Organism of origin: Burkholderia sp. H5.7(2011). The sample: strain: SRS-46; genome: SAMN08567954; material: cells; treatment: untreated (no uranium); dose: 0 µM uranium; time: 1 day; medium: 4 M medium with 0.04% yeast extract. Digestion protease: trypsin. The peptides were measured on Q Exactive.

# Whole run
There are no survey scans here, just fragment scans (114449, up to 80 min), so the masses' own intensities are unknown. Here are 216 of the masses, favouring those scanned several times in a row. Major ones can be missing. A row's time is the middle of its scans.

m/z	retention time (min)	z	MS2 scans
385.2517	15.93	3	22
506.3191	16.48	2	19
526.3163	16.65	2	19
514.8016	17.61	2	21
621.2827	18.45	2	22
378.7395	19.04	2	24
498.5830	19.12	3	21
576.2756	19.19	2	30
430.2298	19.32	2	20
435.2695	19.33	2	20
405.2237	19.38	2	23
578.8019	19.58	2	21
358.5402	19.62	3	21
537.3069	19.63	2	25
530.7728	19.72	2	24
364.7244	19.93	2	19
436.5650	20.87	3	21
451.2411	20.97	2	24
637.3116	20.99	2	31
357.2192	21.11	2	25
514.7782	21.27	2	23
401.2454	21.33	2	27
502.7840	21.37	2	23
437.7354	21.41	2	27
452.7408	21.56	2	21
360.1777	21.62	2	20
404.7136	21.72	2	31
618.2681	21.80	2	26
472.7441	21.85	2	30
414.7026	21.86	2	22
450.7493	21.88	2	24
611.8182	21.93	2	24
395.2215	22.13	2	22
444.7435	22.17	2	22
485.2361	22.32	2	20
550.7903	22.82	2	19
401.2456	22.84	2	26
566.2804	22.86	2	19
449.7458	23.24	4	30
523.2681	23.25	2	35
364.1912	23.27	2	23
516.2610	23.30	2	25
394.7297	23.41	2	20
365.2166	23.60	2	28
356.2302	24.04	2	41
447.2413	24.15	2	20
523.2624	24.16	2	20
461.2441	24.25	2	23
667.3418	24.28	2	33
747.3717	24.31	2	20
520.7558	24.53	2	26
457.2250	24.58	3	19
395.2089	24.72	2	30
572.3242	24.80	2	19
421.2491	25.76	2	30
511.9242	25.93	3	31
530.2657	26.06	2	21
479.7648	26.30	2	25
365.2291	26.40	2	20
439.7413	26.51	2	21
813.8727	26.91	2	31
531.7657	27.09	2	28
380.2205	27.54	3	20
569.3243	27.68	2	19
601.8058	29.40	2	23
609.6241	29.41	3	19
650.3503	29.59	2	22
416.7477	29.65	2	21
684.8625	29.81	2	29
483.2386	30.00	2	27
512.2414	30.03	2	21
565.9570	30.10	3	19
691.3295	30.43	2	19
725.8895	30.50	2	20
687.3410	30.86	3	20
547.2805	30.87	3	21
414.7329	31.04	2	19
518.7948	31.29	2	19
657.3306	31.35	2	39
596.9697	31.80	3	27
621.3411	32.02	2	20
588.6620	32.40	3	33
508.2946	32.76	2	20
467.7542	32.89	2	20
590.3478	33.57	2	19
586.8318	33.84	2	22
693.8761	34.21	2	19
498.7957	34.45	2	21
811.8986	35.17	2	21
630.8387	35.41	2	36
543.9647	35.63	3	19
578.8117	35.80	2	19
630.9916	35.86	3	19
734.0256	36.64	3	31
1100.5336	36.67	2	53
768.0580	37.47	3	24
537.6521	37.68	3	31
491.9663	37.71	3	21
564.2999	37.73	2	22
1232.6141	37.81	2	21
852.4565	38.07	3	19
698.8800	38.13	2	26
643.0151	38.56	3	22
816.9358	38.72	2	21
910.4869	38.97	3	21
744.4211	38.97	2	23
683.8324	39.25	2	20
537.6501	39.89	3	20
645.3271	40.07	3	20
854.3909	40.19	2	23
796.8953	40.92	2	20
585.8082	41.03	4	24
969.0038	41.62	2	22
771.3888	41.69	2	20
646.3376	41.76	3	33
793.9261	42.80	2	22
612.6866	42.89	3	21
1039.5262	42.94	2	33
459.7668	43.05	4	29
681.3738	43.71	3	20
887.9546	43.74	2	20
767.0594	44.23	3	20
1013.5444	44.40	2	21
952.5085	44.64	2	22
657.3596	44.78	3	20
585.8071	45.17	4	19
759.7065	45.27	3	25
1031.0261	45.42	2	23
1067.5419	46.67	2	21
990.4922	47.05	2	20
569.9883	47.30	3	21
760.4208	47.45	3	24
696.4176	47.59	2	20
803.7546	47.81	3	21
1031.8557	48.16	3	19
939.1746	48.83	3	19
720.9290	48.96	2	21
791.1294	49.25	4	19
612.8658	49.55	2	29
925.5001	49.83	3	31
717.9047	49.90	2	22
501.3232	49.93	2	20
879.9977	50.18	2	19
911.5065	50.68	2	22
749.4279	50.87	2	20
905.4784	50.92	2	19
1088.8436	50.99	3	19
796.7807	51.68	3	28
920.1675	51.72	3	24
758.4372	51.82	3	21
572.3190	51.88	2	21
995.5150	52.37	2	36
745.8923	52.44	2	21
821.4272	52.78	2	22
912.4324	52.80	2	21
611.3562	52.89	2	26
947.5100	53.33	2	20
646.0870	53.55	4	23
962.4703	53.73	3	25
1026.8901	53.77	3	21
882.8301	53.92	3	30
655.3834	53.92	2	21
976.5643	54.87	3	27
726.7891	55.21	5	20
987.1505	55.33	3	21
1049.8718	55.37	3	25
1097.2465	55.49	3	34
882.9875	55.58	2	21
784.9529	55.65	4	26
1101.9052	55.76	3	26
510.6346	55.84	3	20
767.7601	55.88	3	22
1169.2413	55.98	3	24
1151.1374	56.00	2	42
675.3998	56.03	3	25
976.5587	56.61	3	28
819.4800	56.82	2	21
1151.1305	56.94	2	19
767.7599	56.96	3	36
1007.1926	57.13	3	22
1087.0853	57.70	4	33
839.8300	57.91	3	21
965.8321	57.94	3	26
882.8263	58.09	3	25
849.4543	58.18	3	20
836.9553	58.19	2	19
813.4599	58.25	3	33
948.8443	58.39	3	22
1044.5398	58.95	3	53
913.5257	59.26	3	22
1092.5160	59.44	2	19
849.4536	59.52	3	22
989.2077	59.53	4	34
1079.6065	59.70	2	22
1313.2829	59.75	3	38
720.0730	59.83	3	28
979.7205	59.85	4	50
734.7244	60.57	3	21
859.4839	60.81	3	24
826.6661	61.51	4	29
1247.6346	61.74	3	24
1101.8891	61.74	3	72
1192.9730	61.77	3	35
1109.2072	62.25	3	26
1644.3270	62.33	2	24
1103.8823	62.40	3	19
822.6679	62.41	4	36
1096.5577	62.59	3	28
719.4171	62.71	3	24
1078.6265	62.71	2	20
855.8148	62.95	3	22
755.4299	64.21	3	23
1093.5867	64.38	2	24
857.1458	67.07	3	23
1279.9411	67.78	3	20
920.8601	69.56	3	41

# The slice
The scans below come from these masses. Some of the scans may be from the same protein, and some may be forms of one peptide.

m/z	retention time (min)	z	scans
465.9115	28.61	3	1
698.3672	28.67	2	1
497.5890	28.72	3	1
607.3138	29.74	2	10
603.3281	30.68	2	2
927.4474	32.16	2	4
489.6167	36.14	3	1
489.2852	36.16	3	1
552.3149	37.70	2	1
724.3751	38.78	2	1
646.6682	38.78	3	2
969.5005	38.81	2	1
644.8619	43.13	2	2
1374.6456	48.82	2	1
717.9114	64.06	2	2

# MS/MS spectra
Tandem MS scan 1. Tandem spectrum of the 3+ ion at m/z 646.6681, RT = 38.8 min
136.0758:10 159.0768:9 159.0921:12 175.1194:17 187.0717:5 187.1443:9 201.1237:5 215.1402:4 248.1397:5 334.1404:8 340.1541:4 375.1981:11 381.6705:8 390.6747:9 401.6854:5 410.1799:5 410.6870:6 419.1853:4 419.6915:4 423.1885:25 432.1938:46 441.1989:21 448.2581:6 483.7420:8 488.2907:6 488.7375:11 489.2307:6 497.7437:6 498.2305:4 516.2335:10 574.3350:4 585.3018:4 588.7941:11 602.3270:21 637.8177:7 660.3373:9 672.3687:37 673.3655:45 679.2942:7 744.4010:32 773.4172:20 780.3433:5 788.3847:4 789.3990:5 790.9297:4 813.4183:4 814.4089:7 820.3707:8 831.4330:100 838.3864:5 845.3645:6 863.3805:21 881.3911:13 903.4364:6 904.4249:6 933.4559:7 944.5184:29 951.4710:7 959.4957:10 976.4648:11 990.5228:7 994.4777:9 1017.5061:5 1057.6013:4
Peak annotations: y1 175.1194, y3 375.1981, y5 602.3270, y6 673.3655, y7 744.4010, y8 831.4330, y9 944.5184, y10 1057.6013, b4 516.2335, b5 679.2942, b5++ 340.1541, b6 780.3433, b6++ 390.6747, b7 881.3911, b7++ 441.1989, b8 994.4777, b8++ 497.7437, y5-NH3 585.3018, y8-H2O 813.4183, y8-NH3 814.4089, b6-H2O++ 381.6705, b7-H2O 863.3805, b7-H2O++ 432.1938, b8-H2O 976.4648, b8-H2O++ 488.7375, b10-H2O++ 588.7941, internal-SA 159.0768, internal-TL-CO 187.1443, internal-IS 201.1237, internal-TL 215.1402, imm Y 136.0758
Likeliest peptide: (carb)-PHTHYTTLISAANLAER
ID confidence: 90%

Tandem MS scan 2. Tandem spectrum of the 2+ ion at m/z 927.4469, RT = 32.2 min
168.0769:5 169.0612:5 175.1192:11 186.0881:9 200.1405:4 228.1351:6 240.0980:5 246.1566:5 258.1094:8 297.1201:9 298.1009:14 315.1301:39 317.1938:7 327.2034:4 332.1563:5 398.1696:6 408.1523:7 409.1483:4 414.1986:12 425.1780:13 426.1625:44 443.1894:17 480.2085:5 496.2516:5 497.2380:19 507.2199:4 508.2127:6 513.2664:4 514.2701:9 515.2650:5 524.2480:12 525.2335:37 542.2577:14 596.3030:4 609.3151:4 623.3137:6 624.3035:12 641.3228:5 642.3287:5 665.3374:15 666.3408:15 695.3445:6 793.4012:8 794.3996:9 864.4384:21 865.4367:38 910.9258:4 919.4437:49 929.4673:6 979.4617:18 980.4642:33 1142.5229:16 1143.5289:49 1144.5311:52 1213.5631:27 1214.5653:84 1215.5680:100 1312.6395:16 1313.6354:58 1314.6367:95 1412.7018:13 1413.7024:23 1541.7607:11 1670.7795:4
Peak annotations: y1 175.1192, y2 246.1566, y3 317.1938, y7 665.3374, y8 793.4012, y9 864.4384, y10 979.4617, y11 1142.5229, y12 1213.5631, y13 1312.6395, b2 186.0881, b3 315.1301, b4 443.1894, b5 542.2577, b6 641.3228, b2-H2O 168.0769, b2-NH3 169.0612, b3-H2O 297.1201, b3-NH3 298.1009, b4-H2O 425.1780, b4-NH3 426.1625, b5-H2O 524.2480, b5-NH3 525.2335, b6-H2O 623.3137, b6-NH3 624.3035, internal-QVV 327.2034, internal-GQ(deam)QV 414.1986
Likeliest peptide: QGQ(deam)QVVAYDAQGGAYAAR
ID confidence: 99%

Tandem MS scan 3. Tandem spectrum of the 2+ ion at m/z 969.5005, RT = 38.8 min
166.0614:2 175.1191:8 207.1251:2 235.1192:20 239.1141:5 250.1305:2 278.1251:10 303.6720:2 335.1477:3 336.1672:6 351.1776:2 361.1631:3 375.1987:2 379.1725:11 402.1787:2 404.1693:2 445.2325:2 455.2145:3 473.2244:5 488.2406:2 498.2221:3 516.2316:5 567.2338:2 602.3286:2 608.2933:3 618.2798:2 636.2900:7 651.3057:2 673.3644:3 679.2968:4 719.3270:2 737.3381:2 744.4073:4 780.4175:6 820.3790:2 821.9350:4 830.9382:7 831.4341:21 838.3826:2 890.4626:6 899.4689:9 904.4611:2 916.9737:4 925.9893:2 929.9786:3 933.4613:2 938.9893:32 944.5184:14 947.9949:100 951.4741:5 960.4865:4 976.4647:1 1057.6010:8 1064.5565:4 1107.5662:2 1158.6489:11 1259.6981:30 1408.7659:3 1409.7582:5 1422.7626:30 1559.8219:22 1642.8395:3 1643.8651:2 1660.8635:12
Same neutral mass as scan 1, at another charge and at about the same time. The peaks in common include scan 1's y1, y3, y5, y6, y7, y8, y9 and y10.
Peak annotations: y1 175.1191, y3 375.1987, y5 602.3286, y6 673.3644, y7 744.4073, y8 831.4341, y9 944.5184, y10 1057.6010, y11 1158.6489, y12 1259.6981, y13 1422.7626, y14 1559.8219, y14++ 780.4175, y15 1660.8635, y15++ 830.9382, y16++ 899.4689, b2 278.1251, b3 379.1725, b4 516.2316, b5 679.2968, b9 1107.5662, y15-H2O++ 821.9350, y16-H2O++ 890.4626, b3-H2O 361.1631, b4-H2O 498.2221, b8-H2O 976.4647, a2 250.1305, a3 351.1776, a4 488.2406, a5 651.3057, p-H2O++ 960.4865, internal-HT 239.1141, internal-THY 402.1787
Likeliest peptide: (carb)-PHTHYTTLISAANLAER
ID confidence: 85%
Close rivals: another sequence or form 15%

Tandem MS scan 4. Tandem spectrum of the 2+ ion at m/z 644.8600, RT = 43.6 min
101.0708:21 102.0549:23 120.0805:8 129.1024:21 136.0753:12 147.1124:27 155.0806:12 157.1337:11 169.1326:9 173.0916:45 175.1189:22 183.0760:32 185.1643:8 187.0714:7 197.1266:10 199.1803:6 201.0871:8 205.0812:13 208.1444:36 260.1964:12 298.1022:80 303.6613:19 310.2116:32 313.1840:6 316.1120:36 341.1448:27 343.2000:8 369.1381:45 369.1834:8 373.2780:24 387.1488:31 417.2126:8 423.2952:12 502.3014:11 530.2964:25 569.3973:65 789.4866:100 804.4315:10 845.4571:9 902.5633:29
Peak annotations: y1 147.1124, y2 260.1964, y3 373.2780, y5 569.3973, y7 789.4866, y8 902.5633, b2 201.0871, b3 316.1120, b4 387.1488, y1-H2O 129.1024, b2-H2O 183.0760, b3-H2O 298.1022, b4-H2O 369.1381, a1 102.0549, a2 173.0916, internal-PV-CO 169.1326, internal-AD 187.0714, internal-PV 197.1266, internal-PVL 310.2116, internal-GYPV 417.2126, internal-PVLL 423.2952, imm Y 136.0753
Likeliest peptide: EADAIGYPVLLK
ID confidence: 99%

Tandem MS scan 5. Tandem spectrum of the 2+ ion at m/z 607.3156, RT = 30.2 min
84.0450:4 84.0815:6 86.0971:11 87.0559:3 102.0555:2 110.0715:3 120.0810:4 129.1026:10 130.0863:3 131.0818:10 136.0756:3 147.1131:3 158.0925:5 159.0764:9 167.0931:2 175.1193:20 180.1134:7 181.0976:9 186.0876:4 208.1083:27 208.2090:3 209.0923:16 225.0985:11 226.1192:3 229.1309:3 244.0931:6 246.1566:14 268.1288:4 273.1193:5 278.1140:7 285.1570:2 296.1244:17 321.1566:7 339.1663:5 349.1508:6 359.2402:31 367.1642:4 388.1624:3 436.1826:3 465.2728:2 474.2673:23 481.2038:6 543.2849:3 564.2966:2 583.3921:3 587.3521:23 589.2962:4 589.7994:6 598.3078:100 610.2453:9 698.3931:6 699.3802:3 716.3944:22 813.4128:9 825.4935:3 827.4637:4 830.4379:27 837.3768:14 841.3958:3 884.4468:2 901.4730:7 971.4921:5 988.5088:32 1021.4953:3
Peak annotations: y1 175.1193, y2 246.1566, y3 359.2402, y4 474.2673, y5 587.3521, y6 716.3944, y7 830.4379, y8 901.4730, y9 988.5088, y10++ 543.2849, b2 226.1192, y1-NH3 158.0925, y2-NH3 229.1309, y7-NH3 813.4128, y8-NH3 884.4468, b2-H2O 208.1083, b2-NH3 209.0923, b3-NH3 296.1244, b4-NH3 367.1642, b5-NH3 481.2038, b6-NH3 610.2453, b8-H2O 837.3768, b10-H2O 1021.4953, a3 285.1570, p-H2O++ 598.3078, internal-SA-CO 131.0818, internal-SA 159.0764, internal-AN 186.0876, internal-NE 244.0931, internal-SAN 273.1193, imm E-H2O 84.0450, imm L/I 86.0971, imm N 87.0559, imm E 102.0555
Likeliest peptide: QPSANELDIAR
ID confidence: 99%

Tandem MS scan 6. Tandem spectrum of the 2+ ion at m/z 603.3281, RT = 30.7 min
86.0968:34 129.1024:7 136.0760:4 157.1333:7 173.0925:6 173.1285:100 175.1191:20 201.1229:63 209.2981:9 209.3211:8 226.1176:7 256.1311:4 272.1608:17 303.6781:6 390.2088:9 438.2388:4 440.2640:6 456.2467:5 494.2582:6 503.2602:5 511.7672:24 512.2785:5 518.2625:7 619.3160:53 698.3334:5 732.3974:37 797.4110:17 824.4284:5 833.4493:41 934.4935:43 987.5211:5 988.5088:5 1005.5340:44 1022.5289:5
Peak annotations: y1 175.1191, y3 390.2088, y4 518.2625, y5 619.3160, y6 732.3974, y7 833.4493, y8 934.4935, y9 1005.5340, y9++ 503.2602, b2 201.1229, b3 272.1608, y9-H2O 987.5211, y9-NH3 988.5088, y9-H2O++ 494.2582, b5-H2O 456.2467, a2 173.1285, internal-AT 173.0925, imm L/I 86.0968
Likeliest peptide: SLATTLTQSQR
ID confidence: 99%

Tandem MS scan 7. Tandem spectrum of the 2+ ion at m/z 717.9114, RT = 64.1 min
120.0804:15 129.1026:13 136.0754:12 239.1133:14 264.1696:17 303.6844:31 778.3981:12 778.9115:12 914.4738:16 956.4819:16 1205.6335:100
Peak annotations: y11 1205.6335
Likeliest peptide: KTGTNGRHPLPTR
ID confidence: 55%
Close rivals: another sequence or form 45%

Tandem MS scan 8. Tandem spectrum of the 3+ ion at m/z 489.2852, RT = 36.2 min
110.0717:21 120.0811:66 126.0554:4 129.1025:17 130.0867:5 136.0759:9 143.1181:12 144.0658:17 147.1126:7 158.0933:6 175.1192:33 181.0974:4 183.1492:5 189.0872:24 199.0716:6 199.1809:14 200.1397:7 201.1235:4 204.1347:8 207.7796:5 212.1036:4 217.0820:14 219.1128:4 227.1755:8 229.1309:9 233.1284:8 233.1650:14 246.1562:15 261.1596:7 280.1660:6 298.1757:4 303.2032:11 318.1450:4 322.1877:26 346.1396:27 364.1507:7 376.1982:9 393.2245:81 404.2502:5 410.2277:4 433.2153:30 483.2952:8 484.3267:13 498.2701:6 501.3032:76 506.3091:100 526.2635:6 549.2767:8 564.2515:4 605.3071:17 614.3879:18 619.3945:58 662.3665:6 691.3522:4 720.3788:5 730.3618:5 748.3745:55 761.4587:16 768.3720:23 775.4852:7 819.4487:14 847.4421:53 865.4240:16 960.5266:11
Peak annotations: y1 175.1192, y2 246.1562, y3 393.2245, y4 506.3091, y5 619.3945, y7 775.4852, b3 322.1877, b7 691.3522, b8 748.3745, b9 847.4421, b10 960.5266, y1-NH3 158.0933, y2-NH3 229.1309, y3-NH3 376.1982, b8-H2O 730.3618, a8 720.3788, a9 819.4487, internal-IL-CO 199.1809, internal-PN 212.1036, internal-FA 219.1128, internal-IL 227.1755, internal-LF-CO 233.1650, internal-LF 261.1596, internal-PNTGGV 526.2635, imm H 110.0717, imm F 120.0811
Likeliest peptide: LAHPNTGGVILFAR
ID confidence: 99%
Apparently also in the isolation window: DTFIPTVGK, 2+, precursor 489.27. Ions: y1 147.1126, y2 204.1347, b2 217.0820, y3 303.2032, b3 364.1507, y4 404.2502, y5 501.3032, y6 614.3879, y7 761.4587

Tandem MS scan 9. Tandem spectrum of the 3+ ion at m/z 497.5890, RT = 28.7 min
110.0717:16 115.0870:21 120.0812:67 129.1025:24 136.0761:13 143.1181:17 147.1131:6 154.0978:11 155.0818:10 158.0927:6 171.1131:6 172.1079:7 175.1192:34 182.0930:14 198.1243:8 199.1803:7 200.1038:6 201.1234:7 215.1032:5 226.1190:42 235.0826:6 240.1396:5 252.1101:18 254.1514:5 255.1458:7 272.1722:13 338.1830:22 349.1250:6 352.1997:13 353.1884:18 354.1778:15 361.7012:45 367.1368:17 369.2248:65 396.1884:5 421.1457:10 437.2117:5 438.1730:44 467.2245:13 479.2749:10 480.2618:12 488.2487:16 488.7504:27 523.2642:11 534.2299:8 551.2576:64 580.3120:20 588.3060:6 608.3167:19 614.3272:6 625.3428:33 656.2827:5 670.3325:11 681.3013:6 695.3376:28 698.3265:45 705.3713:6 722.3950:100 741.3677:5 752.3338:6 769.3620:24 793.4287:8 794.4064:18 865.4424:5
Peak annotations: y1 175.1192, y2 272.1722, y3 369.2248, y5 625.3428, y6 722.3950, y6++ 361.7012, y7 793.4287, b2 252.1101, b3 367.1368, b4 438.1730, b5 551.2576, b6 698.3265, b7 769.3620, y1-NH3 158.0927, y2-NH3 255.1458, y3-NH3 352.1997, y4-H2O 479.2749, y4-NH3 480.2618, y5-NH3 608.3167, y6-NH3 705.3713, y6-NH3++ 353.1884, b2-NH3 235.0826, b3-H2O 349.1250, b4-NH3 421.1457, b5-NH3 534.2299, b6-NH3 681.3013, b7-NH3 752.3338, a5 523.2642, a6 670.3325, a7 741.3677, internal-PQ-CO 198.1243, internal-PQ 226.1190, internal-PQQ 354.1778, internal-HDAL 437.2117, imm H 110.0717, imm F 120.0812
Likeliest peptide: NHDALFAPQQPPR
ID confidence: 99%

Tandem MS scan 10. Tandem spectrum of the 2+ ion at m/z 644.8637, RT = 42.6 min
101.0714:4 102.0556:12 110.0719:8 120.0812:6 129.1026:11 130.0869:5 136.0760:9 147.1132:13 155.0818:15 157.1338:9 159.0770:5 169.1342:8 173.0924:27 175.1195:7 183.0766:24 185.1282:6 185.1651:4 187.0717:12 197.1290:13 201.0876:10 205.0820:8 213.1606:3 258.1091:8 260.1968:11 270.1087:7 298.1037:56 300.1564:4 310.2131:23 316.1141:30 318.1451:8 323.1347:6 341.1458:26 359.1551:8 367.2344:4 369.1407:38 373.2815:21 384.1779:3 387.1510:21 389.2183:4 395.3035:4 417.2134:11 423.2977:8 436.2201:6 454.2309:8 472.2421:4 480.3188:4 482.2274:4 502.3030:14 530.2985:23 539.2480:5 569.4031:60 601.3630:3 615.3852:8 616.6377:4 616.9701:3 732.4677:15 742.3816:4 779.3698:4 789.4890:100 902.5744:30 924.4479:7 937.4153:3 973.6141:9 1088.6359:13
Same precursor as scan 4. The peaks in common include that scan's b3, b4, y1, y2, y3, y5, y7 and y8.
Peak annotations: y1 147.1132, y2 260.1968, y3 373.2815, y5 569.4031, y6 732.4677, y7 789.4890, y8 902.5744, y9 973.6141, y10 1088.6359, b2 201.0876, b3 316.1141, b4 387.1510, y1-H2O 129.1026, y1-NH3 130.0869, b2-H2O 183.0766, b3-H2O 298.1037, b4-H2O 369.1407, b5-H2O 482.2274, b6-H2O 539.2480, a1 102.0556, a2 173.0924, a4 359.1551, internal-AI-CO 157.1338, internal-AD-CO 159.0770, internal-PV-CO 169.1342, internal-AI 185.1282, internal-VL-CO 185.1651, internal-AD 187.0717, internal-PV 197.1290, internal-VL 213.1606, internal-ADA 258.1091, internal-DAI 300.1564, internal-PVL 310.2131, internal-GYP 318.1451, internal-GYPV 417.2134, internal-PVLL 423.2977, imm Y 136.0760
Likeliest peptide: EADAIGYPVLLK
ID confidence: 99%

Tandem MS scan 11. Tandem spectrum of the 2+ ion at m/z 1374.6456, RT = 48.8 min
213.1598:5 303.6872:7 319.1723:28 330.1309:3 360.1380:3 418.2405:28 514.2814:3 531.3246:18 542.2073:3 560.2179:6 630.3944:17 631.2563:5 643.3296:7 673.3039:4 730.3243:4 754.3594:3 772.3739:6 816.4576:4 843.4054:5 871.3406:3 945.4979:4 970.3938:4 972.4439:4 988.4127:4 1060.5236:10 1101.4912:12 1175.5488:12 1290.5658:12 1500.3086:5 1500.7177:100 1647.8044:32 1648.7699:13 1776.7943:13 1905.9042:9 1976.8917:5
Peak annotations: y3 319.1723, y4 418.2405, y5 531.3246, y6 630.3944, y8 816.4576, y9 945.4979, y10 1060.5236, y11 1175.5488, y12 1290.5658, y14 1500.7177, y15 1647.8044, y18 1976.8917, b2 213.1598, b5 514.2814, b6 643.3296, b7 772.3739, b8 843.4054, b9 972.4439, b10 1101.4912, b7-H2O 754.3594, internal-EEA 330.1309, internal-TEE 360.1380
Likeliest peptide: IVATEEEAEEFPLDDDEADVIVGSR
ID confidence: 99%

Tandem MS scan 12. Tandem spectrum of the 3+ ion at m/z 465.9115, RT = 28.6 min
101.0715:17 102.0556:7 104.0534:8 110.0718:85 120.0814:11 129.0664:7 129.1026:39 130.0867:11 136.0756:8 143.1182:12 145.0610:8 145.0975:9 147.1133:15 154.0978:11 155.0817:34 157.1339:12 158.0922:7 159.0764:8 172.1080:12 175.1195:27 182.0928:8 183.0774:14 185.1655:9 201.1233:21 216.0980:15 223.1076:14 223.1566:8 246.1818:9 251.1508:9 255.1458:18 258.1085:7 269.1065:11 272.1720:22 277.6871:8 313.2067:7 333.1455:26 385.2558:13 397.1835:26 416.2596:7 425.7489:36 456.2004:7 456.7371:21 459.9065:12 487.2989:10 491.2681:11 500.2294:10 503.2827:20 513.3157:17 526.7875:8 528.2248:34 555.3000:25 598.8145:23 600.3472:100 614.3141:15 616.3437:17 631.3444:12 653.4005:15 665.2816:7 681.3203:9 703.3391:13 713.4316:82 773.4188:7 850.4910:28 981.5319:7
Peak annotations: y1 175.1195, y2 272.1720, y3 385.2558, y4 513.3157, y5 600.3472, y6 713.4316, y7 850.4910, y7++ 425.7489, y11++ 598.8145, y1-NH3 158.0922, y2-NH3 255.1458, b2-H2O 182.0928, b2-NH3 183.0774, b6-H2O 528.2248, b7-H2O 665.2816, b7-H2O++ 333.1455, a1 101.0715, a2 172.1080, p-H2O+++ 459.9065, internal-AG 129.0664, internal-LS 201.1233, internal-SQ 216.0980, internal-HL-CO 223.1566, internal-HL 251.1508, imm M 104.0534, imm H 110.0718
Likeliest peptide: QAAGAM(ox)HLSQLPR
ID confidence: 99%

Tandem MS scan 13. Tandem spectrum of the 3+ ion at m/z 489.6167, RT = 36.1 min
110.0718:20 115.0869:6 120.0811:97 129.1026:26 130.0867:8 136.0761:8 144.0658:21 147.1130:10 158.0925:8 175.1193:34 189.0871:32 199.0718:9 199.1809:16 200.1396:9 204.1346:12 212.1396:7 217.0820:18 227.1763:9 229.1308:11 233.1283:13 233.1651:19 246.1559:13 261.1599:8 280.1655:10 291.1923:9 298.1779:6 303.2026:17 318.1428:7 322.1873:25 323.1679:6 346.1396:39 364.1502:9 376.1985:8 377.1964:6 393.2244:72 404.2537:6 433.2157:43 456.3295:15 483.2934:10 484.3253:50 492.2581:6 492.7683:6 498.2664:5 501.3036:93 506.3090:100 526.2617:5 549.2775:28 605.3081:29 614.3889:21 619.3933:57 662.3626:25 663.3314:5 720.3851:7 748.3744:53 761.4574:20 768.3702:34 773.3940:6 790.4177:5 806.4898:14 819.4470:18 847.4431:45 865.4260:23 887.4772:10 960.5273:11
Peak annotations: y1 175.1193, y2 246.1559, y3 393.2244, y4 506.3090, y5 619.3933, b3 322.1873, b8 748.3744, b9 847.4431, b10 960.5273, y1-NH3 158.0925, y2-NH3 229.1308, y3-NH3 376.1985, a9 819.4470, internal-IL-CO 199.1809, internal-IL 227.1763, internal-LF-CO 233.1651, internal-LF 261.1599, internal-PNTGGV 526.2617, imm H 110.0718, imm F 120.0811
Likeliest peptide: LAHPNTGGVILFAR isolated at M+1
ID confidence: 99%

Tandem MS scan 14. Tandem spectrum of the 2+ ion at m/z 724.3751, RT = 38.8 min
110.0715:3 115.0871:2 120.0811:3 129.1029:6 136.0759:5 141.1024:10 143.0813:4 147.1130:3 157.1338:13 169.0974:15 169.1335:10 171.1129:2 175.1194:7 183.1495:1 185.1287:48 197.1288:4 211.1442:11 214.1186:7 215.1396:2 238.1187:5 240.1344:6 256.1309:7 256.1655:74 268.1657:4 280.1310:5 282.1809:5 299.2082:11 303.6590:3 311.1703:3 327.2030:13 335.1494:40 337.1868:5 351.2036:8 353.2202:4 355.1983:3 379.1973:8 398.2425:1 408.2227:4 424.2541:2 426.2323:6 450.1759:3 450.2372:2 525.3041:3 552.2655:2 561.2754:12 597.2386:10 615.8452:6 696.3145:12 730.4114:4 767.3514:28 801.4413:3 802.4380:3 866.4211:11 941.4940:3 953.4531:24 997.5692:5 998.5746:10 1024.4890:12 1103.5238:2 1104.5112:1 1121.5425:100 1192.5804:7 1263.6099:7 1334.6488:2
Peak annotations: y1 175.1194, y2 335.1494, y3 450.1759, y4 597.2386, y9 1024.4890, y10 1121.5425, y10++ 561.2754, y11 1192.5804, y12 1263.6099, y13 1334.6488, b2 185.1287, b3 256.1655, b4 327.2030, b5 424.2541, b11 998.5746, y10-H2O 1103.5238, y10-NH3 1104.5112, y10-H2O++ 552.2655, a2 157.1338, a4 299.2082, internal-AA-CO 115.0871, internal-AP-CO 141.1024, internal-AA 143.0813, internal-AP 169.0974, internal-VA 171.1129, internal-AAA 214.1186, internal-AAP 240.1344, internal-AAAP 311.1703, internal-PGSVAL 525.3041, imm F 120.0811
Likeliest peptide: LAAAPGSVALFDC(cam)R
ID confidence: 99%

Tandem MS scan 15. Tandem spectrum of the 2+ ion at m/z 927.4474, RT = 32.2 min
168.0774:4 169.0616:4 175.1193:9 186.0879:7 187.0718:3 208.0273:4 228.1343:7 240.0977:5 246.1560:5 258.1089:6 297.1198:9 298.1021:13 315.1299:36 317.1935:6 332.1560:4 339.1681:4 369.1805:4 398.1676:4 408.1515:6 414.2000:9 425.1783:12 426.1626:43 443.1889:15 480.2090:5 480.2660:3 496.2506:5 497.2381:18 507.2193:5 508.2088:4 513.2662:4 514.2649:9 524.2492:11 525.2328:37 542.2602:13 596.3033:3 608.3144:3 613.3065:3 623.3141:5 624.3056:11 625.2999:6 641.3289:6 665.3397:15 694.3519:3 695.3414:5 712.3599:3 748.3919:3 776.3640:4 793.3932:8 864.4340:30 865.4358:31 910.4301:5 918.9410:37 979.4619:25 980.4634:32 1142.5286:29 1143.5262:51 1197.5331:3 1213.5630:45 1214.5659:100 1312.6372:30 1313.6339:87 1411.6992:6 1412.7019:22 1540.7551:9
The same precursor as scan 2 and at about the same time. Recurring here: scan 2's y3, y7, y8, y9, y10, y11, y12 and y13.
Peak annotations: y1 175.1193, y2 246.1560, y3 317.1935, y4 480.2660, y6 608.3144, y7 665.3397, y8 793.3932, y9 864.4340, y10 979.4619, y11 1142.5286, y12 1213.5630, y13 1312.6372, y14 1411.6992, b2 186.0879, b3 315.1299, b4 443.1889, b5 542.2602, b6 641.3289, b7 712.3599, y8-NH3 776.3640, b2-H2O 168.0774, b2-NH3 169.0616, b3-H2O 297.1198, b3-NH3 298.1021, b4-H2O 425.1783, b4-NH3 426.1626, b5-H2O 524.2492, b5-NH3 525.2328, b6-H2O 623.3141, b6-NH3 624.3056, b7-H2O 694.3519, b7-NH3 695.3414, a5 514.2649, p-NH3++ 918.9410, internal-GQ(deam) 187.0718, internal-QV 228.1343, internal-Q(deam)Q 258.1089, internal-GQ(deam)QV 414.2000, y9 iso1 865.4358
Likeliest peptide: QGQ(deam)QVVAYDAQGGAYAAR
ID confidence: 98%

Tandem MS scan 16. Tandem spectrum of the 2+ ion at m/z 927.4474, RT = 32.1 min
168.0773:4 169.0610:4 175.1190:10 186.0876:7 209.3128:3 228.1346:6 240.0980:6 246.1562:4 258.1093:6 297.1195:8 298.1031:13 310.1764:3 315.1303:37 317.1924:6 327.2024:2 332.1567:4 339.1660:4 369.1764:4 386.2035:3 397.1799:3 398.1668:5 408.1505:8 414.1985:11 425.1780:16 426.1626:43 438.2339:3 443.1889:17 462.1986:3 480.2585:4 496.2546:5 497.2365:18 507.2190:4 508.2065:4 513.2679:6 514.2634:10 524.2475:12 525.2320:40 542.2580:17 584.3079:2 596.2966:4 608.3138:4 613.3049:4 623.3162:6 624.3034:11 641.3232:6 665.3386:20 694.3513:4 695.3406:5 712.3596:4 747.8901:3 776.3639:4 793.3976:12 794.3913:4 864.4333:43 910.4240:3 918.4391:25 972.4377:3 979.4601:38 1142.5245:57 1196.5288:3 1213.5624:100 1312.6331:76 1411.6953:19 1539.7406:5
The same precursor as scan 15 and at about the same time. Recurring here: scan 15's y7, y8, y9, y10, y11, y12, y13 and y14.
Peak annotations: y1 175.1190, y2 246.1562, y3 317.1924, y4 480.2585, y6 608.3138, y7 665.3386, y8 793.3976, y9 864.4333, y10 979.4601, y11 1142.5245, y12 1213.5624, y13 1312.6331, y14 1411.6953, b2 186.0876, b3 315.1303, b4 443.1889, b5 542.2580, b6 641.3232, b7 712.3596, y8-NH3 776.3639, y12-NH3 1196.5288, b2-H2O 168.0773, b2-NH3 169.0610, b3-H2O 297.1195, b3-NH3 298.1031, b4-H2O 425.1780, b4-NH3 426.1626, b5-H2O 524.2475, b5-NH3 525.2320, b6-H2O 623.3162, b6-NH3 624.3034, b7-H2O 694.3513, b7-NH3 695.3406, b9-H2O 972.4377, a5 514.2634, p-H2O++ 918.4391, internal-QV 228.1346, internal-Q(deam)Q 258.1093, internal-QVV 327.2024, internal-GQ(deam)QV 414.1985
Likeliest peptide: QGQ(deam)QVVAYDAQGGAYAAR
ID confidence: 99%

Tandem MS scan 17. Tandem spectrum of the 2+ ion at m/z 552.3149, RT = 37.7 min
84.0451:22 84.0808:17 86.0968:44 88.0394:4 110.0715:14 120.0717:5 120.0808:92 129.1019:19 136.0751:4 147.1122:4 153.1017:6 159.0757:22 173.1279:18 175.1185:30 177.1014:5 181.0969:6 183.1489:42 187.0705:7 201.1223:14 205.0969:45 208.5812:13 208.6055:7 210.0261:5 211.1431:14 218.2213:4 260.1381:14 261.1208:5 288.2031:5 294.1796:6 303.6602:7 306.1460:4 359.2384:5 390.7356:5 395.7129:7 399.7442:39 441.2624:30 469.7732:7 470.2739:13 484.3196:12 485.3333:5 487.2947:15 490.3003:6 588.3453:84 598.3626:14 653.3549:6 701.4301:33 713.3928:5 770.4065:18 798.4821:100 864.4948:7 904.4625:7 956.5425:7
Peak annotations: y1 175.1185, y2 288.2031, y3 359.2384, y4 487.2947, y5 588.3453, y6 701.4301, y7 798.4821, y7++ 399.7442, y9 956.5425, b2 205.0969, b3 306.1460, y4-NH3 470.2739, y7-H2O++ 390.7356, y8-H2O++ 441.2624, y9-H2O++ 469.7732, a2 177.1014, internal-GT 159.0757, internal-PI-CO 183.1489, internal-PI 211.1431, imm Q-NH3 84.0451, imm L/I 86.0968, imm F 120.0808
Likeliest peptide: FGTPITQALR
ID confidence: 99%

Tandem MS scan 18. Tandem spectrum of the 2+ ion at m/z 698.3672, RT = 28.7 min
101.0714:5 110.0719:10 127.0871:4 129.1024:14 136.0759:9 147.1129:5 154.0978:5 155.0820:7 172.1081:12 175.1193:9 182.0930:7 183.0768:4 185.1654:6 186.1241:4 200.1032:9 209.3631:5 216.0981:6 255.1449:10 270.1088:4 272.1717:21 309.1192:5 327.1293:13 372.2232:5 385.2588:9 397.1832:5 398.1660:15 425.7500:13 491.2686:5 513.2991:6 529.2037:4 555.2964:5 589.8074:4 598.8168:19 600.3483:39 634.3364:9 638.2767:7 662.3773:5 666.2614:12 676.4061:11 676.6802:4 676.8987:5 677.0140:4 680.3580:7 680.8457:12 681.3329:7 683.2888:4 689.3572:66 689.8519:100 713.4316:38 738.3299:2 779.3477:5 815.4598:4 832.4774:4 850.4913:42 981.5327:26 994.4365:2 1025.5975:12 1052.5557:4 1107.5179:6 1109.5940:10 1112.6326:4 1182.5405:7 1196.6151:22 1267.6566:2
Same neutral mass as scan 12, in a different charge state and at about the same time. The peaks in common include that scan's y1, y2, y3, y5, y6, y7, y7++ and y11++.
Peak annotations: y1 175.1193, y2 272.1717, y3 385.2588, y5 600.3483, y6 713.4316, y7 850.4913, y7++ 425.7500, y11 1196.6151, y11++ 598.8168, y12 1267.6566, y12++ 634.3364, b2 200.1032, b7 683.2888, y2-NH3 255.1449, y7-H2O 832.4774, y11-H2O++ 589.8074, b2-H2O 182.0930, b2-NH3 183.0768, b6-NH3 529.2037, b7-NH3 666.2614, b8-NH3 779.3477, b10-NH3 994.4365, b11-NH3 1107.5179, a1 101.0714, a2 172.1081, p-H2O++ 689.3572, p-NH3++ 689.8519, internal-SQ 216.0981, imm H 110.0719
Likeliest peptide: QAAGAM(ox)HLSQLPR
ID confidence: 99%
Apparently also in the isolation window: VGKSPIALQGAEVK, 2+, precursor 698.91. Ions: y1 147.1129, b4 372.2232, y8 815.4598, y10 1025.5975, y11 1112.6326

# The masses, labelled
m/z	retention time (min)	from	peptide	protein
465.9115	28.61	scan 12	QAAGAM(ox)HLSQLPR	Large ribosomal RNA subunit accumulation protein YceD (A0A0J5WQB1)
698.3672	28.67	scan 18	QAAGAM(ox)HLSQLPR	Large ribosomal RNA subunit accumulation protein YceD (A0A0J5WQB1)
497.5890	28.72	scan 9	NHDALFAPQQPPR	a variant or close relative of 3-methylcrotonyl-CoA carboxylase (A0A1B4Q305)
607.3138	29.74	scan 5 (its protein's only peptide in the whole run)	QPSANELDIAR	NAD(P)H dehydrogenase (quinone) (A0AAE8NJU5) (rests on one peptide)
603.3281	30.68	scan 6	SLATTLTQSQR	Fimbrial protein (A0A1B4Q1M1)
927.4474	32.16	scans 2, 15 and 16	QGQ(deam)QVVAYDAQGGAYAAR	Sulfurtransferase (A0ABN5D325)
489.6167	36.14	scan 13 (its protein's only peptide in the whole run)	LAHPNTGGVILFAR isolated at M+1	nagZ (rests on one peptide)
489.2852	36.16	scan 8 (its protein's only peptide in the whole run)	LAHPNTGGVILFAR	nagZ (rests on one peptide)
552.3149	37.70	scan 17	FGTPITQALR	Fimbrial protein (A0A1B4Q1M1)
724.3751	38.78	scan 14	LAAAPGSVALFDC(cam)R	Sulfurtransferase (A0ABN5D325)
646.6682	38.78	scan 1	(carb)-PHTHYTTLISAANLAER	Sulfurtransferase (A0ABN5D325)
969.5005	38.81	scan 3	(carb)-PHTHYTTLISAANLAER	Sulfurtransferase (A0ABN5D325)
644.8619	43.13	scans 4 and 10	EADAIGYPVLLK	3-methylcrotonyl-CoA carboxylase (A0A1B4Q305)
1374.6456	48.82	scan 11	IVATEEEAEEFPLDDDEADVIVGSR	a variant or close relative of Large ribosomal RNA subunit accumulation protein YceD (A0A0J5WQB1)
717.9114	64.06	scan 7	KTGTNGRHPLPTR (uncertain)	Sulfurtransferase (A0ABN5D325), if the peptide is right

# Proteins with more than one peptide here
- Scans 1, 2, 3, 14, 15 and 16: 3 peptides of Sulfurtransferase (CO711_32015, A0ABN5D325, Burkholderia cepacia). These scans cover residues 2-32 and 92-109 of its 289 residues. Scan 7 may belong here too.
- Scans 4, 9 and 10: 2 peptides of 3-methylcrotonyl-CoA carboxylase (WT26_32935, A0A1B4Q305, Burkholderia cepacia) or of its close relatives.
- Scans 6 and 17: 2 peptides of Fimbrial protein (WT26_29780, A0A1B4Q1M1, Burkholderia cepacia). These scans cover residues 241-261 of its 315 residues.
- Scans 11, 12 and 18: 2 peptides of Large ribosomal RNA subunit accumulation protein YceD (VL15_26390, A0A0J5WQB1, Burkholderia cepacia) or of its close relatives.